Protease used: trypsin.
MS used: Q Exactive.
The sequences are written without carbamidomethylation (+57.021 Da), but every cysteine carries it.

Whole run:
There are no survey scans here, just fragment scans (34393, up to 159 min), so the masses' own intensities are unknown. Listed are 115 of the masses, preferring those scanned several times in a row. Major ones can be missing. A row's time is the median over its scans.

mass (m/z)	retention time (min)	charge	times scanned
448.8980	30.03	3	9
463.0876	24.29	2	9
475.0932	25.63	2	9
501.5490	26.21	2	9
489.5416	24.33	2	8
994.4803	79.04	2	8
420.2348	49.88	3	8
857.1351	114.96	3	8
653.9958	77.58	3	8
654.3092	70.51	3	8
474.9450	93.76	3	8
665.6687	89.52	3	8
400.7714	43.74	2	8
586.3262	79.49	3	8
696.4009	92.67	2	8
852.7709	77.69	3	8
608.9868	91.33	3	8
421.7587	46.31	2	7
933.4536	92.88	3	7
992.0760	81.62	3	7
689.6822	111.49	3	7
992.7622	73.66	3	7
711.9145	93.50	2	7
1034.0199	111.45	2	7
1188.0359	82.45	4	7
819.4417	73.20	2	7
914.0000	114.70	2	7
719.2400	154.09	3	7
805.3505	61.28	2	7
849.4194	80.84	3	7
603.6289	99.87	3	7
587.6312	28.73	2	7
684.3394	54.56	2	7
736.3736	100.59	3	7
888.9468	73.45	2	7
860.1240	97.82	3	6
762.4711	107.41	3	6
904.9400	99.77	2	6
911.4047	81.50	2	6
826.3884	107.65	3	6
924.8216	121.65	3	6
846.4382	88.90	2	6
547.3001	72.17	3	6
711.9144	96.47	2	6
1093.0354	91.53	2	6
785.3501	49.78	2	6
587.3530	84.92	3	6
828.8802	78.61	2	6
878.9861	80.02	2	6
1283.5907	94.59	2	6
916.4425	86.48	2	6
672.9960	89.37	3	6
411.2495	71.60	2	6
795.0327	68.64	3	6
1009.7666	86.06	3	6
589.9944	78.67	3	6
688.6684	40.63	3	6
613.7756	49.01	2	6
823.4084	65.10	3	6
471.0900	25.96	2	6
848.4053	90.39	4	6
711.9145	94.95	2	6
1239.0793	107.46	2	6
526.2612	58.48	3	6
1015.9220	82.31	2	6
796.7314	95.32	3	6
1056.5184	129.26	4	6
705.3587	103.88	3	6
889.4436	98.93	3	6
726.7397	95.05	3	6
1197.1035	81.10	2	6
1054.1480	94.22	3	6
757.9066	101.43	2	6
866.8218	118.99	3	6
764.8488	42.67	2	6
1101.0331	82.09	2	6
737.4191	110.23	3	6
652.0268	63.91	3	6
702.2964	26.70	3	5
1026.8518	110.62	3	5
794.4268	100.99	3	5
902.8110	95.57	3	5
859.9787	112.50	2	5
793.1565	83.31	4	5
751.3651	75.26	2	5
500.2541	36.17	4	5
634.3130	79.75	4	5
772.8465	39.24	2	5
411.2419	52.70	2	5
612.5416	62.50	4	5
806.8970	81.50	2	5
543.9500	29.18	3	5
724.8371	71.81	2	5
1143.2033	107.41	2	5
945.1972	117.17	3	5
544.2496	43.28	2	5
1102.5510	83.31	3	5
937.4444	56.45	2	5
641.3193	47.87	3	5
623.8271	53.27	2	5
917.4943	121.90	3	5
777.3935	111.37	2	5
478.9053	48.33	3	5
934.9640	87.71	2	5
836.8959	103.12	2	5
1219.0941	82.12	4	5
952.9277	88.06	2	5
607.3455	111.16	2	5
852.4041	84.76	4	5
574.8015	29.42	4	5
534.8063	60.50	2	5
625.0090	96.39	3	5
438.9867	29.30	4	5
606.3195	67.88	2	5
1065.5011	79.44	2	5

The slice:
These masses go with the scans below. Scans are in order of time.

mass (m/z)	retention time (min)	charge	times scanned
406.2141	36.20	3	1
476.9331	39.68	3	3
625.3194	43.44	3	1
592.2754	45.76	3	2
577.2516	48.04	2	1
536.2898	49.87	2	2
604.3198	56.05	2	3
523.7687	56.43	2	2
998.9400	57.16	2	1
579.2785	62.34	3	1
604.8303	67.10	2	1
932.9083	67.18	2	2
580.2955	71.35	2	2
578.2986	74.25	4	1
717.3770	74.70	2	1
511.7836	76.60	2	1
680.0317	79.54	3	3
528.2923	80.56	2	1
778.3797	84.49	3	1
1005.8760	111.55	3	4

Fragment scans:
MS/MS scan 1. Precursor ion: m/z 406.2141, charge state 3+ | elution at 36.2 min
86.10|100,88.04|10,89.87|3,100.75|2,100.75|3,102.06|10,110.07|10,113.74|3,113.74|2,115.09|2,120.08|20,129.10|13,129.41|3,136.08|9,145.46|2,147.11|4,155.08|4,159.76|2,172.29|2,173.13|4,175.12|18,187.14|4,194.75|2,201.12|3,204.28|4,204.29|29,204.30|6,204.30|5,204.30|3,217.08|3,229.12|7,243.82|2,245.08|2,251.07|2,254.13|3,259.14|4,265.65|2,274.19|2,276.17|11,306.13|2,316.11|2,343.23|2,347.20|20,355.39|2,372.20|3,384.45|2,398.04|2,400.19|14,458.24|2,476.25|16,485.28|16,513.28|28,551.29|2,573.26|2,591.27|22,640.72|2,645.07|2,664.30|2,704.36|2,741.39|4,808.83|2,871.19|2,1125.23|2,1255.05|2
Identified fragments:
175.12: y1 +R
276.17: y2 +T
347.20: y3 +A
476.25: y4 +E
591.27: y5 +D
704.36: y6 +L
400.19: b3 +NRE
513.28: b4 +I
741.39: b6 +LD
259.14: y2-NH3
458.24: y4-H2O
573.26: y5-H2O
254.13: b2-NH3
372.20: a3
485.28: a4
201.12: int(LD-CO)
217.08: int(DE-CO)
229.12: int(LD)
245.08: int(DE)
316.11: int(DEA)
86.10: immonium L/I
88.04: immonium D
102.06: immonium E
Proposed peptides: {"NREILDEATR": "high, 99%"}

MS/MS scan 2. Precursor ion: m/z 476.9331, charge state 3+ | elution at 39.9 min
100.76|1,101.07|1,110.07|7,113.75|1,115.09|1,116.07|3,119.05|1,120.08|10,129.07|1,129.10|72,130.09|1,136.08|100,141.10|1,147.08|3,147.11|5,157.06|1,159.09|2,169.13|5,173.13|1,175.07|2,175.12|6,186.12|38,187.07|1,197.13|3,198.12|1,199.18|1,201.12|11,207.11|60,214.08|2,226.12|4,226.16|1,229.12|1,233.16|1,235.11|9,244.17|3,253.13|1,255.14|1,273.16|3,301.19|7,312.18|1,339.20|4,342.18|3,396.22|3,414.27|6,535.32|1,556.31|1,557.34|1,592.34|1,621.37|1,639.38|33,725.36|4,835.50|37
Identified fragments:
147.11: y1 +K
244.17: y2 +P
301.19: y3 +G
414.27: y4 +L
639.38: y6 +PQ
835.50: y8 +PV
235.11: b2 +AY
129.10: y1-H2O
130.09: y1-NH3
226.16: y2-H2O
207.11: a2
147.08: int(SS-CO)
157.06: int(SS-H2O)
169.13: int(PV-CO)
175.07: int(SS)
186.12: int(GK)
197.13: int(PV)
198.12: int(PQ-CO)
226.12: int(PQ)
255.14: int(SGK-H2O)
273.16: int(SGK)
339.20: int(PQL)
396.22: int(PQLG)
535.32: int(PVPQL)
592.34: int(PVPQLG)
101.07: immonium Q
136.08: immonium Y
Proposed peptides: {"AYSSGKPVPQLGPK": "high, 99%"}

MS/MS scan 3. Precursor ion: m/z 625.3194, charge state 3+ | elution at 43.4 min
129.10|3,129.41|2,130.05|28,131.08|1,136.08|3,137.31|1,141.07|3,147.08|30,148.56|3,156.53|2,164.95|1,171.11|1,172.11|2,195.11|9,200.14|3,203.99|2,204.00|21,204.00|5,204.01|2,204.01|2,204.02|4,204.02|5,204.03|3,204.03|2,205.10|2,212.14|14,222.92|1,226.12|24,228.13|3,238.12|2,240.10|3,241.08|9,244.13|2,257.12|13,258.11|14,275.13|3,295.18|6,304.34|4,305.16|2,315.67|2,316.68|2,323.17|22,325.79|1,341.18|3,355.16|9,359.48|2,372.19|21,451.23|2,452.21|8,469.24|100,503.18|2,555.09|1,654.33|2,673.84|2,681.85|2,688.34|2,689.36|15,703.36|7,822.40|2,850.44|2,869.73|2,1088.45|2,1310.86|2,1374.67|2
Identified fragments: nothing assigned
Proposed peptides: no confident match

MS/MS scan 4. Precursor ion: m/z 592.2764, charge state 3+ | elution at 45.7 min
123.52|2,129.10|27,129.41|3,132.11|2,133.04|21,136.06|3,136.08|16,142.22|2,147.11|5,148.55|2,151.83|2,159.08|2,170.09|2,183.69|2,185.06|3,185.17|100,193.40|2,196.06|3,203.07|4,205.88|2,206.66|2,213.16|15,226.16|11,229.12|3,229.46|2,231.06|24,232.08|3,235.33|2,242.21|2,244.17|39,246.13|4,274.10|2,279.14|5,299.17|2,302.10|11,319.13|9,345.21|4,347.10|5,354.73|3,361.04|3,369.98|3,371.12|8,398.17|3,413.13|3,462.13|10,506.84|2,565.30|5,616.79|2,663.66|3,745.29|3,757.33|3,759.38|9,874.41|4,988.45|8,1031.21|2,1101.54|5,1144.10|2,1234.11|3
Identified fragments:
147.11: y1 +K
244.17: y2 +P
345.21: y3 +T
565.30: y5 +GY
759.38: y7 +GH
874.41: y8 +D
988.45: y9 +N
1101.54: y10 +L
213.16: b2 +VI
129.10: y1-H2O
226.16: y2-H2O
246.13: y4-NH3 2+
757.33: b14-H2O 2+
185.17: a2
203.07: int(DD-CO)
229.12: int(ID)
231.06: int(DD)
232.08: int(AC)
302.10: int(DDA)
347.10: int(DAC)
462.13: int(DDAC)
133.04: immonium C(cam)
136.08: immonium Y
Proposed peptides: {"VIDDACLNDGHGYTPK": "high, 99%"}

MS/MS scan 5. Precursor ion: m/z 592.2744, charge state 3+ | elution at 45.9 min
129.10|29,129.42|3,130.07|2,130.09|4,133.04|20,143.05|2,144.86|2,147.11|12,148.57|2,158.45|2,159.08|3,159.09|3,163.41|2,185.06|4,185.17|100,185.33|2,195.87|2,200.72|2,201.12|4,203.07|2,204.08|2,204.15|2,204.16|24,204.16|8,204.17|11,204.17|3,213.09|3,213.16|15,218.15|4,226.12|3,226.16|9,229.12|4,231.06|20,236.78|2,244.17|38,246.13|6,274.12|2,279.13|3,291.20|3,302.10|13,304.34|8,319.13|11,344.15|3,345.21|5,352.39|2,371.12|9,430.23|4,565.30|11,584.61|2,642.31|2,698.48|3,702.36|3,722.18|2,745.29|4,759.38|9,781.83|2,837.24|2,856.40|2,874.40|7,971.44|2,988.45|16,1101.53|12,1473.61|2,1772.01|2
Same precursor as scan 4 and at about the same time. The peaks in common include that scan's y1, y2, y3, y5, y7, y8, y9 and y10.
Identified fragments:
147.11: y1 +K
244.17: y2 +P
345.21: y3 +T
565.30: y5 +GY
702.36: y6 +H
759.38: y7 +G
874.40: y8 +D
988.45: y9 +N
1101.53: y10 +L
781.83: y14 2+
213.16: b2 +VI
129.10: y1-H2O
130.09: y1-NH3
226.16: y2-H2O
246.13: y4-NH3 2+
856.40: y8-H2O
185.17: a2
201.12: int(ID-CO)
203.07: int(DD-CO)
229.12: int(ID)
231.06: int(DD)
274.12: int(CL)
302.10: int(DDA)
344.15: int(IDD)
133.04: immonium C(cam)
Proposed peptides: {"VIDDACLNDGHGYTPK": "high, 99%"}

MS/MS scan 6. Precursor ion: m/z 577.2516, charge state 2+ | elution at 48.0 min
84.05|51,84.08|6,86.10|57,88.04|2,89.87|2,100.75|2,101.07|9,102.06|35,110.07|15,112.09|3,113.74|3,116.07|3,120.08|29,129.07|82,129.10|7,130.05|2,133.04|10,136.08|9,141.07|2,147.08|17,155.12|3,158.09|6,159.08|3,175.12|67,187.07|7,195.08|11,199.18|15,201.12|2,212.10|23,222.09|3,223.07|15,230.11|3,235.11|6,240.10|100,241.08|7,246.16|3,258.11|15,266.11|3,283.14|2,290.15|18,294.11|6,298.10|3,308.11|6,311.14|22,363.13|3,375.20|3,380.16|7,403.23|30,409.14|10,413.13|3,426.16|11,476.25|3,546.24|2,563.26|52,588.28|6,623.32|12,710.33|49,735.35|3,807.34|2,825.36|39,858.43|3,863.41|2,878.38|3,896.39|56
Identified fragments:
175.12: y1 +R
290.15: y2 +D
403.23: y3 +I
563.26: y4 +C
710.33: y5 +F
825.36: y6 +D
896.39: y7 +A
258.11: b2 +EQ
158.09: y1-NH3
546.24: y4-NH3
807.34: y6-H2O
878.38: y7-H2O
240.10: b2-H2O
241.08: b2-NH3
311.14: b3-H2O
426.16: b4-H2O
102.06: a1
230.11: a2
159.08: int(AD-CO)
187.07: int(AD)
308.11: int(FC)
84.05: immonium E-H2O
86.10: immonium L/I
88.04: immonium D
101.07: immonium Q
112.09: immonium R-NH3
120.08: immonium F
133.04: immonium C(cam)
Proposed peptides: {"EQADFCIDR": "high, 99%"}

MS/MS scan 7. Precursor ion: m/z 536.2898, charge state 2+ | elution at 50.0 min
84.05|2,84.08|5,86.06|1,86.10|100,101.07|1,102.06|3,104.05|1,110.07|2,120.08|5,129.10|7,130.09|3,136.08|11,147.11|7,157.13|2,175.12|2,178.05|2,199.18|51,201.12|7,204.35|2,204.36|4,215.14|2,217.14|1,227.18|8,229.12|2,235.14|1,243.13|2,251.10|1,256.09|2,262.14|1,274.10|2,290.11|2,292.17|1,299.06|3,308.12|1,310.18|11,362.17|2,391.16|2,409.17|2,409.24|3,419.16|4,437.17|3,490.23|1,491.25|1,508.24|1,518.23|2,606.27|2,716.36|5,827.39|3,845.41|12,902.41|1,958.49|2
Identified fragments:
147.11: y1 +K
310.18: y2 +Y
409.24: y3 +V
716.36: y6 +GSY
845.41: y7 +E
958.49: y8 +I
227.18: b2 +LI
129.10: y1-H2O
130.09: y1-NH3
292.17: y2-H2O
827.39: y7-H2O
199.18: a2
215.14: int(IE-CO)
243.13: int(IE)
251.10: int(SY)
256.09: int(EGS-H2O)
274.10: int(EGS)
290.11: int(GSY-H2O)
308.12: int(GSY)
437.17: int(EGSY)
84.05: immonium E-H2O
84.08: immonium K-NH3
86.10: immonium L/I
102.06: immonium E
136.08: immonium Y
Proposed peptides: {"LIEGSYVYK": "high, 99%"}

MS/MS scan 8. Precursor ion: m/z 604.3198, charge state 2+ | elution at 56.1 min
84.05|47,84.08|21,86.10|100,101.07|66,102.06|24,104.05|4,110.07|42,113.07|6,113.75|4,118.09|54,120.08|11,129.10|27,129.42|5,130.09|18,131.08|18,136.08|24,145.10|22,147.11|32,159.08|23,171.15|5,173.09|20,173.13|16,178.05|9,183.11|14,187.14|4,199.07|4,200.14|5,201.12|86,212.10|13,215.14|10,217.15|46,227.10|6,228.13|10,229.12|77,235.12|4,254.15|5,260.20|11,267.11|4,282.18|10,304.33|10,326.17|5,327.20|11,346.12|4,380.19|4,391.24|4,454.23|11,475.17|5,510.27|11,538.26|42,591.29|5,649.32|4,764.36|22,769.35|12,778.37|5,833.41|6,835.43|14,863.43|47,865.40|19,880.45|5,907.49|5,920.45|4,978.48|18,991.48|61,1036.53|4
Identified fragments:
118.09: y1 +V
217.15: y2 +V
159.08: b2 +AS
538.26: b5 +LEH
764.36: b7 +PE
863.43: b8 +V
991.48: b9 +Q
327.20: y3-H2O
254.15: b3-H2O
131.08: a2
510.27: a5
835.43: a8
326.17: int(PEV)
380.19: int(LEH)
454.23: int(PEVQ)
84.05: immonium E-H2O
86.10: immonium L/I
101.07: immonium Q
102.06: immonium E
110.07: immonium H
Proposed peptides: {"ASLEHPEVQVV": "high, 99%"}

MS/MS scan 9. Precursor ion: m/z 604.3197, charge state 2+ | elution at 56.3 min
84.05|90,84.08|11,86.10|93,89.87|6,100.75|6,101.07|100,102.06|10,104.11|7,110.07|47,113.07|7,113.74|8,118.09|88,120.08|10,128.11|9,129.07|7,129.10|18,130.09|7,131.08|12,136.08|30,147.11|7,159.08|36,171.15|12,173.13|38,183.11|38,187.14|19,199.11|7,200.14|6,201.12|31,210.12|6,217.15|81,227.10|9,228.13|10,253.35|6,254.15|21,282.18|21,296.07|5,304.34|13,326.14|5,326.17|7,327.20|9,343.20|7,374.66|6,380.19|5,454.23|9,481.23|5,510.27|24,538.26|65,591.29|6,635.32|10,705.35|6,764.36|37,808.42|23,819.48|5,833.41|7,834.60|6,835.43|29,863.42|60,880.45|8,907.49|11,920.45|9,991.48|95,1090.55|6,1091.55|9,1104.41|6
Same precursor as scan 8 and at about the same time. Recurring here: scan 8's b2, b5, b7, b8, b9, y1 and y2.
Identified fragments:
118.09: y1 +V
217.15: y2 +V
159.08: b2 +AS
538.26: b5 +LEH
635.32: b6 +P
764.36: b7 +E
863.42: b8 +V
991.48: b9 +Q
1090.55: b10 +V
327.20: y3-H2O
254.15: b3-H2O
131.08: a2
510.27: a5
835.43: a8
173.13: int(SL-CO)
183.11: int(SL-H2O)
199.11: int(PE-CO)
200.14: int(VQ-CO)
201.12: int(SL)
227.10: int(PE)
228.13: int(VQ)
326.17: int(PEV)
380.19: int(LEH)
454.23: int(PEVQ)
84.05: immonium E-H2O
86.10: immonium L/I
101.07: immonium Q
102.06: immonium E
110.07: immonium H
Proposed peptides: {"ASLEHPEVQVV": "high, 99%"}

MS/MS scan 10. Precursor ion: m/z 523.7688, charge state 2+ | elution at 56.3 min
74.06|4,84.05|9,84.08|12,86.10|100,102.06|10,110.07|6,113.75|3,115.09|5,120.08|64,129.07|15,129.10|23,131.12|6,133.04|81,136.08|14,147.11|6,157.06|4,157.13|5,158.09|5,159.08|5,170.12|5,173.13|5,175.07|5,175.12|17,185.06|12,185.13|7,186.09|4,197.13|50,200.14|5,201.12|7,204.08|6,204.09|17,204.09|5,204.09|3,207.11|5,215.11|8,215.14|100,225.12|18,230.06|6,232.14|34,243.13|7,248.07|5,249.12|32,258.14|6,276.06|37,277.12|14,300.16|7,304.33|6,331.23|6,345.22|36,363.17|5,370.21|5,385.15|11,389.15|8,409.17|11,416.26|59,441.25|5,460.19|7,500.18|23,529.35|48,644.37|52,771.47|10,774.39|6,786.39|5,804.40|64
Identified fragments:
175.12: y1 +R
232.14: y2 +G
345.22: y3 +L
416.26: y4 +A
529.35: y5 +L
644.37: y6 +D
804.40: y7 +C
243.13: b2 +EI
158.09: y1-NH3
215.11: y2-NH3
786.39: y7-H2O
225.12: b2-H2O
385.15: b3-H2O
500.18: b4-H2O
102.06: a1
215.14: a2
157.13: int(LA-CO)
185.13: int(LA)
248.07: int(CD-CO)
276.06: int(CD)
300.16: int(DLA)
389.15: int(ICD)
460.19: int(CDLA)
84.05: immonium E-H2O
86.10: immonium L/I
133.04: immonium C(cam)
Proposed peptides: {"EICDLALGR": "high, 99%"}

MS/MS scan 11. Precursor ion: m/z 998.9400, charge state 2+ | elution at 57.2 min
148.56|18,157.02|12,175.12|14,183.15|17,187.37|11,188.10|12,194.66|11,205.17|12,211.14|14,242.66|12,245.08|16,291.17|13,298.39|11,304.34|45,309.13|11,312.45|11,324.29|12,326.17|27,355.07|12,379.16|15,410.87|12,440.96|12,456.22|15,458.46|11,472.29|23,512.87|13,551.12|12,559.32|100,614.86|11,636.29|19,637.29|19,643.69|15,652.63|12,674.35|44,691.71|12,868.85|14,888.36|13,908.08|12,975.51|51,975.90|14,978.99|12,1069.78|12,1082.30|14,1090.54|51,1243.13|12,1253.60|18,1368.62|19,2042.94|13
Identified fragments:
175.12: y1 +R
472.29: y4 +PTV
559.32: y5 +S
674.35: y6 +D
975.51: y9 +STL
1090.54: y10 +D
1253.60: y11 +Y
1368.62: y12 +D
379.16: b3 +YSQ
Proposed peptides: {"YSQSYDYDSTLDSPTVR": "high, 99%"}

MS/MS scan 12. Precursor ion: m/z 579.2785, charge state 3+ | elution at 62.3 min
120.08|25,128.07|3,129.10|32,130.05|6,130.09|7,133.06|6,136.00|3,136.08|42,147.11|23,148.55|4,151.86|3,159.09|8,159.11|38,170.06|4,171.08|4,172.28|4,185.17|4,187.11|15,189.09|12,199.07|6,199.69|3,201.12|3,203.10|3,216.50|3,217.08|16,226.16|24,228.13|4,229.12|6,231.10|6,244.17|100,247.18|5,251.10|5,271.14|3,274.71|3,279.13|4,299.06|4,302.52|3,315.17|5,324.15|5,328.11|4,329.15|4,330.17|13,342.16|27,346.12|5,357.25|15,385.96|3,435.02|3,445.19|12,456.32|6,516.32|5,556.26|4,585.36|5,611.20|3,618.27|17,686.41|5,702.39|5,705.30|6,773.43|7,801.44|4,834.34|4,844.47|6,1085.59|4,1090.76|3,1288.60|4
Identified fragments:
147.11: y1 +K
244.17: y2 +P
357.25: y3 +I
456.32: y4 +V
585.36: y5 +E
686.41: y6 +T
801.44: y7 +D
342.16: b3 +GFH
618.27: b5 +FE
705.30: b6 +S
834.34: b7 +E
129.10: y1-H2O
130.09: y1-NH3
226.16: y2-H2O
324.15: b3-H2O
328.11: int(ESE-H2O)
330.17: int(TEV)
346.12: int(ESE)
445.19: int(DTEV)
120.08: immonium F
Proposed peptides: {"GFHFESETDTEVIPK": "high, 99%"}

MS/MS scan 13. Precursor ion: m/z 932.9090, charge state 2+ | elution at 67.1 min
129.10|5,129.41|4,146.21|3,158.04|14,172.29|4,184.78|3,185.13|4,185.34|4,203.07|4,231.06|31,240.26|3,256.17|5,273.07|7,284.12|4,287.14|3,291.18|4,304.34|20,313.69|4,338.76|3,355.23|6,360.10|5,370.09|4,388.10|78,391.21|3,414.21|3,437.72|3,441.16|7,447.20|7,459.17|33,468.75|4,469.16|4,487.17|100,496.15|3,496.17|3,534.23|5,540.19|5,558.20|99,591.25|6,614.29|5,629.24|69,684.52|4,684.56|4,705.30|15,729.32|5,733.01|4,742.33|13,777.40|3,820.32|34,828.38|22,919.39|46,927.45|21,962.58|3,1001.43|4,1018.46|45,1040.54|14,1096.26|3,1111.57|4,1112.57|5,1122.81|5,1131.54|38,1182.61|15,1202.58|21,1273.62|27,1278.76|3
Identified fragments: nothing assigned
Proposed peptides: none found

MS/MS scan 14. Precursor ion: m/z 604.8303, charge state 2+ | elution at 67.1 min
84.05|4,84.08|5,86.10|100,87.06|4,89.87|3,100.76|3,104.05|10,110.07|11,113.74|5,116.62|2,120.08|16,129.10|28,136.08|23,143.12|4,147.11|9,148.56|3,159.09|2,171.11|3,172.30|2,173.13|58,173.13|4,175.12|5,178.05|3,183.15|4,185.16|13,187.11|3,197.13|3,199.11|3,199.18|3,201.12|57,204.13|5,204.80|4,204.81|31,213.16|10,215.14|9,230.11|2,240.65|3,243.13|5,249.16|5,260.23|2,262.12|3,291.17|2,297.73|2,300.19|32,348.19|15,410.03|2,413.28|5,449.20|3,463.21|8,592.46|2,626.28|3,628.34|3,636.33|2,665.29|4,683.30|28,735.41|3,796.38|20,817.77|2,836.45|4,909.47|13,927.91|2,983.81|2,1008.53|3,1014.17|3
Identified fragments:
147.11: y1 +K
204.13: y2 +G
291.17: y3 +S
348.19: y4 +G
463.21: y5 +D
626.28: y6 +Y
683.30: y7 +G
796.38: y8 +L
909.47: y9 +L
1008.53: y10 +V
201.12: b2 +SI
300.19: b3 +V
413.28: b4 +L
129.10: y1-H2O
187.11: y2-NH3
665.29: y7-H2O
173.13: a2
143.12: int(LG-CO)
171.11: int(LG)
185.16: int(IV-CO)
213.16: int(IV)
449.20: int(LGYD)
84.08: immonium K-NH3
86.10: immonium L/I
136.08: immonium Y
Proposed peptides: {"SIVLLGYDGSGK": "high, 99%"}

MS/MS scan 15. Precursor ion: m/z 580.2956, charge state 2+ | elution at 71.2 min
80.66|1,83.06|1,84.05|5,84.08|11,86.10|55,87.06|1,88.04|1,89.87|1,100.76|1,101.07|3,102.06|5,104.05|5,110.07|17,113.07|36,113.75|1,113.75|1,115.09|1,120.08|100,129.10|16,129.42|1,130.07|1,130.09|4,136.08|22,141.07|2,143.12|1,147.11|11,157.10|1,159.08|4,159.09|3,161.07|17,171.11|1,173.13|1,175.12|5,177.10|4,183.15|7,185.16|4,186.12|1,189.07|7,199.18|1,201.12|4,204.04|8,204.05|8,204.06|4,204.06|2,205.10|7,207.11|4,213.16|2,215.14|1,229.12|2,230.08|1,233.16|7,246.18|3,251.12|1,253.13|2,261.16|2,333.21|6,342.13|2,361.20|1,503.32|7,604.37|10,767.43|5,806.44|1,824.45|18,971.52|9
Identified fragments:
147.11: y1 +K
246.18: y2 +V
333.21: y3 +S
503.32: y5 +GL
604.37: y6 +T
767.43: y7 +Y
824.45: y8 +G
971.52: y9 +F
189.07: b2 +GM
129.10: y1-H2O
130.09: y1-NH3
806.44: y8-H2O
161.07: a2
141.07: int(TG-H2O)
143.12: int(GL-CO)
159.08: int(TG)
171.11: int(GL)
173.13: int(LS-CO)
177.10: int(FG-CO)
201.12: int(LS)
205.10: int(FG)
84.08: immonium K-NH3
86.10: immonium L/I
104.05: immonium M
120.08: immonium F
136.08: immonium Y
Proposed peptides: {"GMFGYTGLSVK": "high, 99%"}

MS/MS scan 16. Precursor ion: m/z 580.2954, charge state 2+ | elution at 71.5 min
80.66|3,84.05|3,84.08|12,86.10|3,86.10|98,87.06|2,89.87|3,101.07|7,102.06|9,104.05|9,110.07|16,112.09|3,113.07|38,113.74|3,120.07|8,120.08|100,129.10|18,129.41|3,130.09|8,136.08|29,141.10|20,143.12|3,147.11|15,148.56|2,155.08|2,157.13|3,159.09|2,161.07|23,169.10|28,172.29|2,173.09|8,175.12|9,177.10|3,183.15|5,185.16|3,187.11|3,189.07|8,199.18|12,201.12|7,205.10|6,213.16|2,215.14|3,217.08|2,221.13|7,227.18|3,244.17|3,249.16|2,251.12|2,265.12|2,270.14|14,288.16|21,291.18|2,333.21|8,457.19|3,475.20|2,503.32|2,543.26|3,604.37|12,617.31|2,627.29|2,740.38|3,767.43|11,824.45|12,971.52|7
Same precursor as scan 15 and at about the same time. Shared peaks include that scan's b2, y1, y3, y5, y6, y7, y8 and y9.
Identified fragments:
147.11: y1 +K
333.21: y3 +SV
503.32: y5 +GL
604.37: y6 +T
767.43: y7 +Y
824.45: y8 +G
971.52: y9 +F
189.07: b2 +GM
129.10: y1-H2O
130.09: y1-NH3
161.07: a2
169.10: int(SV-H2O)
177.10: int(FG-CO)
187.11: int(SV)
201.12: int(LS)
205.10: int(FG)
265.12: int(YT)
84.08: immonium K-NH3
86.10: immonium L/I
104.05: immonium M
120.08: immonium F
136.08: immonium Y
Proposed peptides: {"GMFGYTGLSVK": "high, 99%"}

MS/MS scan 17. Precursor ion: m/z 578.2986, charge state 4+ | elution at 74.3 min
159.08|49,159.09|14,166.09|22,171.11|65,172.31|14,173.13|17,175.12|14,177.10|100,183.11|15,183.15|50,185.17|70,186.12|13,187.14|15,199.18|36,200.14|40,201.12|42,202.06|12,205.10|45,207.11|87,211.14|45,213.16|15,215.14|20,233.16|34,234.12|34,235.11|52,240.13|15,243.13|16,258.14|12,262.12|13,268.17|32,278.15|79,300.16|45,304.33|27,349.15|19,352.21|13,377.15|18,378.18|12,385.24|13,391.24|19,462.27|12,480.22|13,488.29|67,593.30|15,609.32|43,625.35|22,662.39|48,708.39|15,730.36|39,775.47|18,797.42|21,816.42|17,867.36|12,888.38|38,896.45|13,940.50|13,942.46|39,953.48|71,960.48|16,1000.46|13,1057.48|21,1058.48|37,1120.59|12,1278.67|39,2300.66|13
Identified fragments:
278.15: y2 +MK
391.24: y3 +L
488.29: y4 +P
625.35: y5 +H
1120.59: y10
609.32: y11 2+ +P
235.11: b2 +AY
349.15: b3 +N
867.36: b8
960.48: b18 2+
207.11: a2
377.15: int(NFD)
480.22: int(PTSGH)
593.30: int(PTSGHL)
Proposed peptides: {"AYNFDAQGIIPTSGHLHPLMK": "fairly high, 90%"}

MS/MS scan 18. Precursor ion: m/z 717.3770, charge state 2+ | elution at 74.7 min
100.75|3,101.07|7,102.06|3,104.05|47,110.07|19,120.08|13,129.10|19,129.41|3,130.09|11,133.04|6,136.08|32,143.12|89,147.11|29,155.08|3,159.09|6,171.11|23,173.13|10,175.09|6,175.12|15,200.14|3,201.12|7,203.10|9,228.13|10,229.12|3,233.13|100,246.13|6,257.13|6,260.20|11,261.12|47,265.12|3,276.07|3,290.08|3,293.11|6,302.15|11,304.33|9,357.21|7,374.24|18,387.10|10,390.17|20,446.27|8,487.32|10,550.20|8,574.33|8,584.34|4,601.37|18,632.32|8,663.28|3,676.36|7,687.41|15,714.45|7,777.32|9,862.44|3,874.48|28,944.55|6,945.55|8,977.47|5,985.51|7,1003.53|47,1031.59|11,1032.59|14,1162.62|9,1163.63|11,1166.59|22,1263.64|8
Identified fragments:
147.11: y1 +K
260.20: y2 +L
374.24: y3 +N
487.32: y4 +I
601.37: y5 +N
714.45: y6 +I
874.48: y7 +C
1003.53: y8 +E
1166.59: y9 +Y
1263.64: y10 +P
632.32: y10 2+
171.11: b2 +GI
129.10: y1-H2O
130.09: y1-NH3
357.21: y3-NH3
584.34: y5-NH3
985.51: y8-H2O
143.12: a2
200.14: int(IN-CO)
228.13: int(IN)
233.13: int(PY-CO)
261.12: int(PY)
265.12: int(YE-CO)
290.08: int(EC)
293.11: int(YE)
390.17: int(PYE)
550.20: int(PYEC)
663.28: int(PYECI)
777.32: int(PYECIN)
102.06: immonium E
133.04: immonium C(cam)
136.08: immonium Y
Proposed peptides: {"GIPYECININLK": "high, 99%"}

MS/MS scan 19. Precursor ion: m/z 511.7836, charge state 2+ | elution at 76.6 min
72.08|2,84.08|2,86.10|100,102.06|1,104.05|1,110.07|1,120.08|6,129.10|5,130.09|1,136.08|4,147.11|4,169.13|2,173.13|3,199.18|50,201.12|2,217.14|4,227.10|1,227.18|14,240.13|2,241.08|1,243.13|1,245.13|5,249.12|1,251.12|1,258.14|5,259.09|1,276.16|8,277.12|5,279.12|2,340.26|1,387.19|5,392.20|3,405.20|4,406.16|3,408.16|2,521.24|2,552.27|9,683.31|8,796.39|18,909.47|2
Identified fragments:
147.11: y1 +K
552.27: y4 +EEF
683.31: y5 +M
796.39: y6 +L
909.47: y7 +I
227.18: b2 +LI
340.26: b3 +L
129.10: y1-H2O
130.09: y1-NH3
199.18: a2
217.14: int(LM-CO)
241.08: int(EE-H2O)
245.13: int(LM)
249.12: int(EF-CO)
259.09: int(EE)
277.12: int(EF)
406.16: int(EEF)
84.08: immonium K-NH3
86.10: immonium L/I
102.06: immonium E
104.05: immonium M
120.08: immonium F
Proposed peptides: {"LILMEEFK": "medium, 75%", "LILMEFEK": "very low, 10%", "another sequence or form": "very low, 15%"}
The peaks leave doubt about the order of one residue pair.

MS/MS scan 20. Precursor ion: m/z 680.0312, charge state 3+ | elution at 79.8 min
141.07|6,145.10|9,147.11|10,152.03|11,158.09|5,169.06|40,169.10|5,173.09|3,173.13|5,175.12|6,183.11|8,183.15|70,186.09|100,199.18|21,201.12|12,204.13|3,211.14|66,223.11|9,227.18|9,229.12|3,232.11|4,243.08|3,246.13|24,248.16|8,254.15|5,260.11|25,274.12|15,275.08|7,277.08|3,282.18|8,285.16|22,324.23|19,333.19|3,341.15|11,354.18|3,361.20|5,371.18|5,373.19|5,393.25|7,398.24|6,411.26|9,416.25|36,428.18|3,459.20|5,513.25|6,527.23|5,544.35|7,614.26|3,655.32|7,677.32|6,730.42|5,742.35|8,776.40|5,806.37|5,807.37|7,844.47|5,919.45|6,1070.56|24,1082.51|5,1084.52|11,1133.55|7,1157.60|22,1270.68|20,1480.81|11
Identified fragments:
147.11: y1 +K
248.16: y2 +T
416.25: y4 +PA
544.35: y5 +K
730.42: y6 +W
844.47: y7 +N
1070.56: y9 +PE
1157.60: y10 +S
1270.68: y11 +I
1480.81: y13 +PI
186.09: b2 +GQ
285.16: b3 +V
655.32: b6 +CLP
398.24: y4-H2O
169.06: b2-NH3
158.09: a2
145.10: int(AT-CO)
169.10: int(PA)
173.09: int(AT)
173.13: int(IS-CO)
183.11: int(IS-H2O)
183.15: int(LP-CO)
199.18: int(II-CO)
201.12: int(IS)
211.14: int(LP)
227.18: int(II)
232.11: int(VC-CO)
246.13: int(CL-CO)
260.11: int(VC)
274.12: int(CL)
324.23: int(LPI)
341.15: int(PEN)
371.18: int(CLP)
373.19: int(VCL)
411.26: int(PIIS)
428.18: int(SPEN)
527.23: int(PENW)
Proposed peptides: {"GQVCLPIISPENWKPATK": "high, 99%"}

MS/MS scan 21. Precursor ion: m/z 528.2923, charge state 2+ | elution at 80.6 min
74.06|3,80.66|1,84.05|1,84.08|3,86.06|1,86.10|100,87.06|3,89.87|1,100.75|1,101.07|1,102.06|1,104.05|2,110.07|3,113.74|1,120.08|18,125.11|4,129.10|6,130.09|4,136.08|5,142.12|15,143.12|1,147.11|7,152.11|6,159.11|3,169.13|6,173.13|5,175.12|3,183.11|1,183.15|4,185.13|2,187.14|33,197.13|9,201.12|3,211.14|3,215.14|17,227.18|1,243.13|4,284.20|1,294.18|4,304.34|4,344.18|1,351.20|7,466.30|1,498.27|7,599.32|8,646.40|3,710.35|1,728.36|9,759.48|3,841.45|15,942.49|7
Identified fragments:
147.11: y1 +K
294.18: y2 +F
351.20: y3 +G
498.27: y4 +F
599.32: y5 +T
728.36: y6 +E
841.45: y7 +L
942.49: y8 +T
215.14: b2 +LT
129.10: y1-H2O
130.09: y1-NH3
710.35: y6-H2O
197.13: b2-H2O
187.14: a2
243.13: int(LE)
344.18: int(TLE)
74.06: immonium T
84.05: immonium E-H2O
84.08: immonium K-NH3
86.10: immonium L/I
102.06: immonium E
120.08: immonium F
Proposed peptides: {"LTLETFGFK": "high, 99%"}

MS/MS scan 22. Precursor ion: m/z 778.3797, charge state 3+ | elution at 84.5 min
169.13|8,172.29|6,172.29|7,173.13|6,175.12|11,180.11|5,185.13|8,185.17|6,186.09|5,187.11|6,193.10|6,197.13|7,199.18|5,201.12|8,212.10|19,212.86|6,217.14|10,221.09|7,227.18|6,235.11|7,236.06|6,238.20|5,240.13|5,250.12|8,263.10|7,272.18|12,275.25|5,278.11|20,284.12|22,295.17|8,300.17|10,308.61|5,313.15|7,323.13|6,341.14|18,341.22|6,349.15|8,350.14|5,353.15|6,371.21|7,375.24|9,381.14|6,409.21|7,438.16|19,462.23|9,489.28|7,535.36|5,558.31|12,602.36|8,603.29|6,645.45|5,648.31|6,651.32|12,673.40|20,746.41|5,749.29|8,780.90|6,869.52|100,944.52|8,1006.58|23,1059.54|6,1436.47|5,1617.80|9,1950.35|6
Identified fragments:
175.12: y1 +R
375.24: y3 +SI
489.28: y4 +N
602.36: y5 +I
673.40: y6 +A
869.52: y8 +PV
1006.58: y9 +H
780.90: y13 2+
1617.80: y14 +G
212.10: b3 +GPG
341.14: b4 +E
323.13: b4-H2O
438.16: b5-H2O
313.15: a4
169.13: int(PV-CO)
173.13: int(SI-CO)
185.13: int(AI)
193.10: int(GY-CO)
197.13: int(PV)
201.12: int(SI)
221.09: int(GY)
235.11: int(DF-CO)
263.10: int(DF)
284.12: int(PGE)
350.14: int(GYE)
Proposed peptides: {"GPGEDFIGYEFDHPVAINSIR": "high, 99%"}

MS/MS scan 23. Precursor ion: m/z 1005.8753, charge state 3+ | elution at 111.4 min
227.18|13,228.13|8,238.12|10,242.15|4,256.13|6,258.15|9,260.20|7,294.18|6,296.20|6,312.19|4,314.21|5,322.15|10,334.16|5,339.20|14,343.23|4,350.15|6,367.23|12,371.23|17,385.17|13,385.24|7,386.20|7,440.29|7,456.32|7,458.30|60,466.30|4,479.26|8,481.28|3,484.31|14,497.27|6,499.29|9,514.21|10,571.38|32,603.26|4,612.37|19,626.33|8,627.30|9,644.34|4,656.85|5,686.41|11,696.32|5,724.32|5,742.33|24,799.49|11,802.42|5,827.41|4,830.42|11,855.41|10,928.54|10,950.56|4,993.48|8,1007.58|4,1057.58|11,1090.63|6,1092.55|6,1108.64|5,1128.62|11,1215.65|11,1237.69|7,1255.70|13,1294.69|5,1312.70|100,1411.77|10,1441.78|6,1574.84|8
Identified fragments:
260.20: y2 +LK
458.30: y4 +PT
571.38: y5 +L
686.41: y6 +D
799.49: y7 +L
928.54: y8 +E
1057.58: y9 +E
1128.62: y10 +A
1215.65: y11 +S
1312.70: y12 +P
656.85: y12 2+
1411.77: y13 +V
1574.84: y14 +Y
227.18: b2 +LI
314.21: b3 +S
385.24: b4 +A
484.31: b5 +V
612.37: b6 +Q
950.56: b9 +PLQ
1007.58: b10 +G
1108.64: b11 +T
1255.70: b12 +F
1441.78: b13 +W
343.23: y3-H2O
440.29: y4-H2O
1294.69: y12-H2O
296.20: b3-H2O
367.23: b4-H2O
466.30: b5-H2O
1090.63: b11-H2O
1237.69: b12-H2O
456.32: a5
228.13: int(VQ)
238.12: int(PSA-H2O)
242.15: int(LQ)
256.13: int(PSA)
258.15: int(SAV)
294.18: int(LPT-H2O)
312.19: int(LPT)
322.15: int(WY-CO)
334.16: int(FW)
339.20: int(QPL)
350.15: int(WY)
371.23: int(ISAV)
385.17: int(PSAE)
386.20: int(SAVQ)
497.27: int(PLQGT)
514.21: int(PSAEE)
627.30: int(PSAEEL)
644.34: int(PLQGTF)
Proposed peptides: {"LISAVQPLQGTFWYVPSAEELDLPTLK": "high, 99%"}

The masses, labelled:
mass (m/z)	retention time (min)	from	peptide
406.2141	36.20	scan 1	NREILDEATR
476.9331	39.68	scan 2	AYSSGKPVPQLGPK
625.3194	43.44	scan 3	unknown
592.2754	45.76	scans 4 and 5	VIDDACLNDGHGYTPK
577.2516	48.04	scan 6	EQADFCIDR
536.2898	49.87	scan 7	LIEGSYVYK
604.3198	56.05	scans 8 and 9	ASLEHPEVQVV
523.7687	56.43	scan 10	EICDLALGR
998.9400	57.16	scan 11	YSQSYDYDSTLDSPTVR
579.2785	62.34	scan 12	GFHFESETDTEVIPK
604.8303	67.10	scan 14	SIVLLGYDGSGK
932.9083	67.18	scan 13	unknown
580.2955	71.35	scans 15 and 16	GMFGYTGLSVK
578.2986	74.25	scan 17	AYNFDAQGIIPTSGHLHPLMK
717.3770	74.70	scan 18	GIPYECININLK
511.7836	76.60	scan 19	LILMEEFK (uncertain)
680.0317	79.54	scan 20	GQVCLPIISPENWKPATK
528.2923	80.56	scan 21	LTLETFGFK
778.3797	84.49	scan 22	GPGEDFIGYEFDHPVAINSIR
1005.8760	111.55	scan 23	LISAVQPLQGTFWYVPSAEELDLPTLK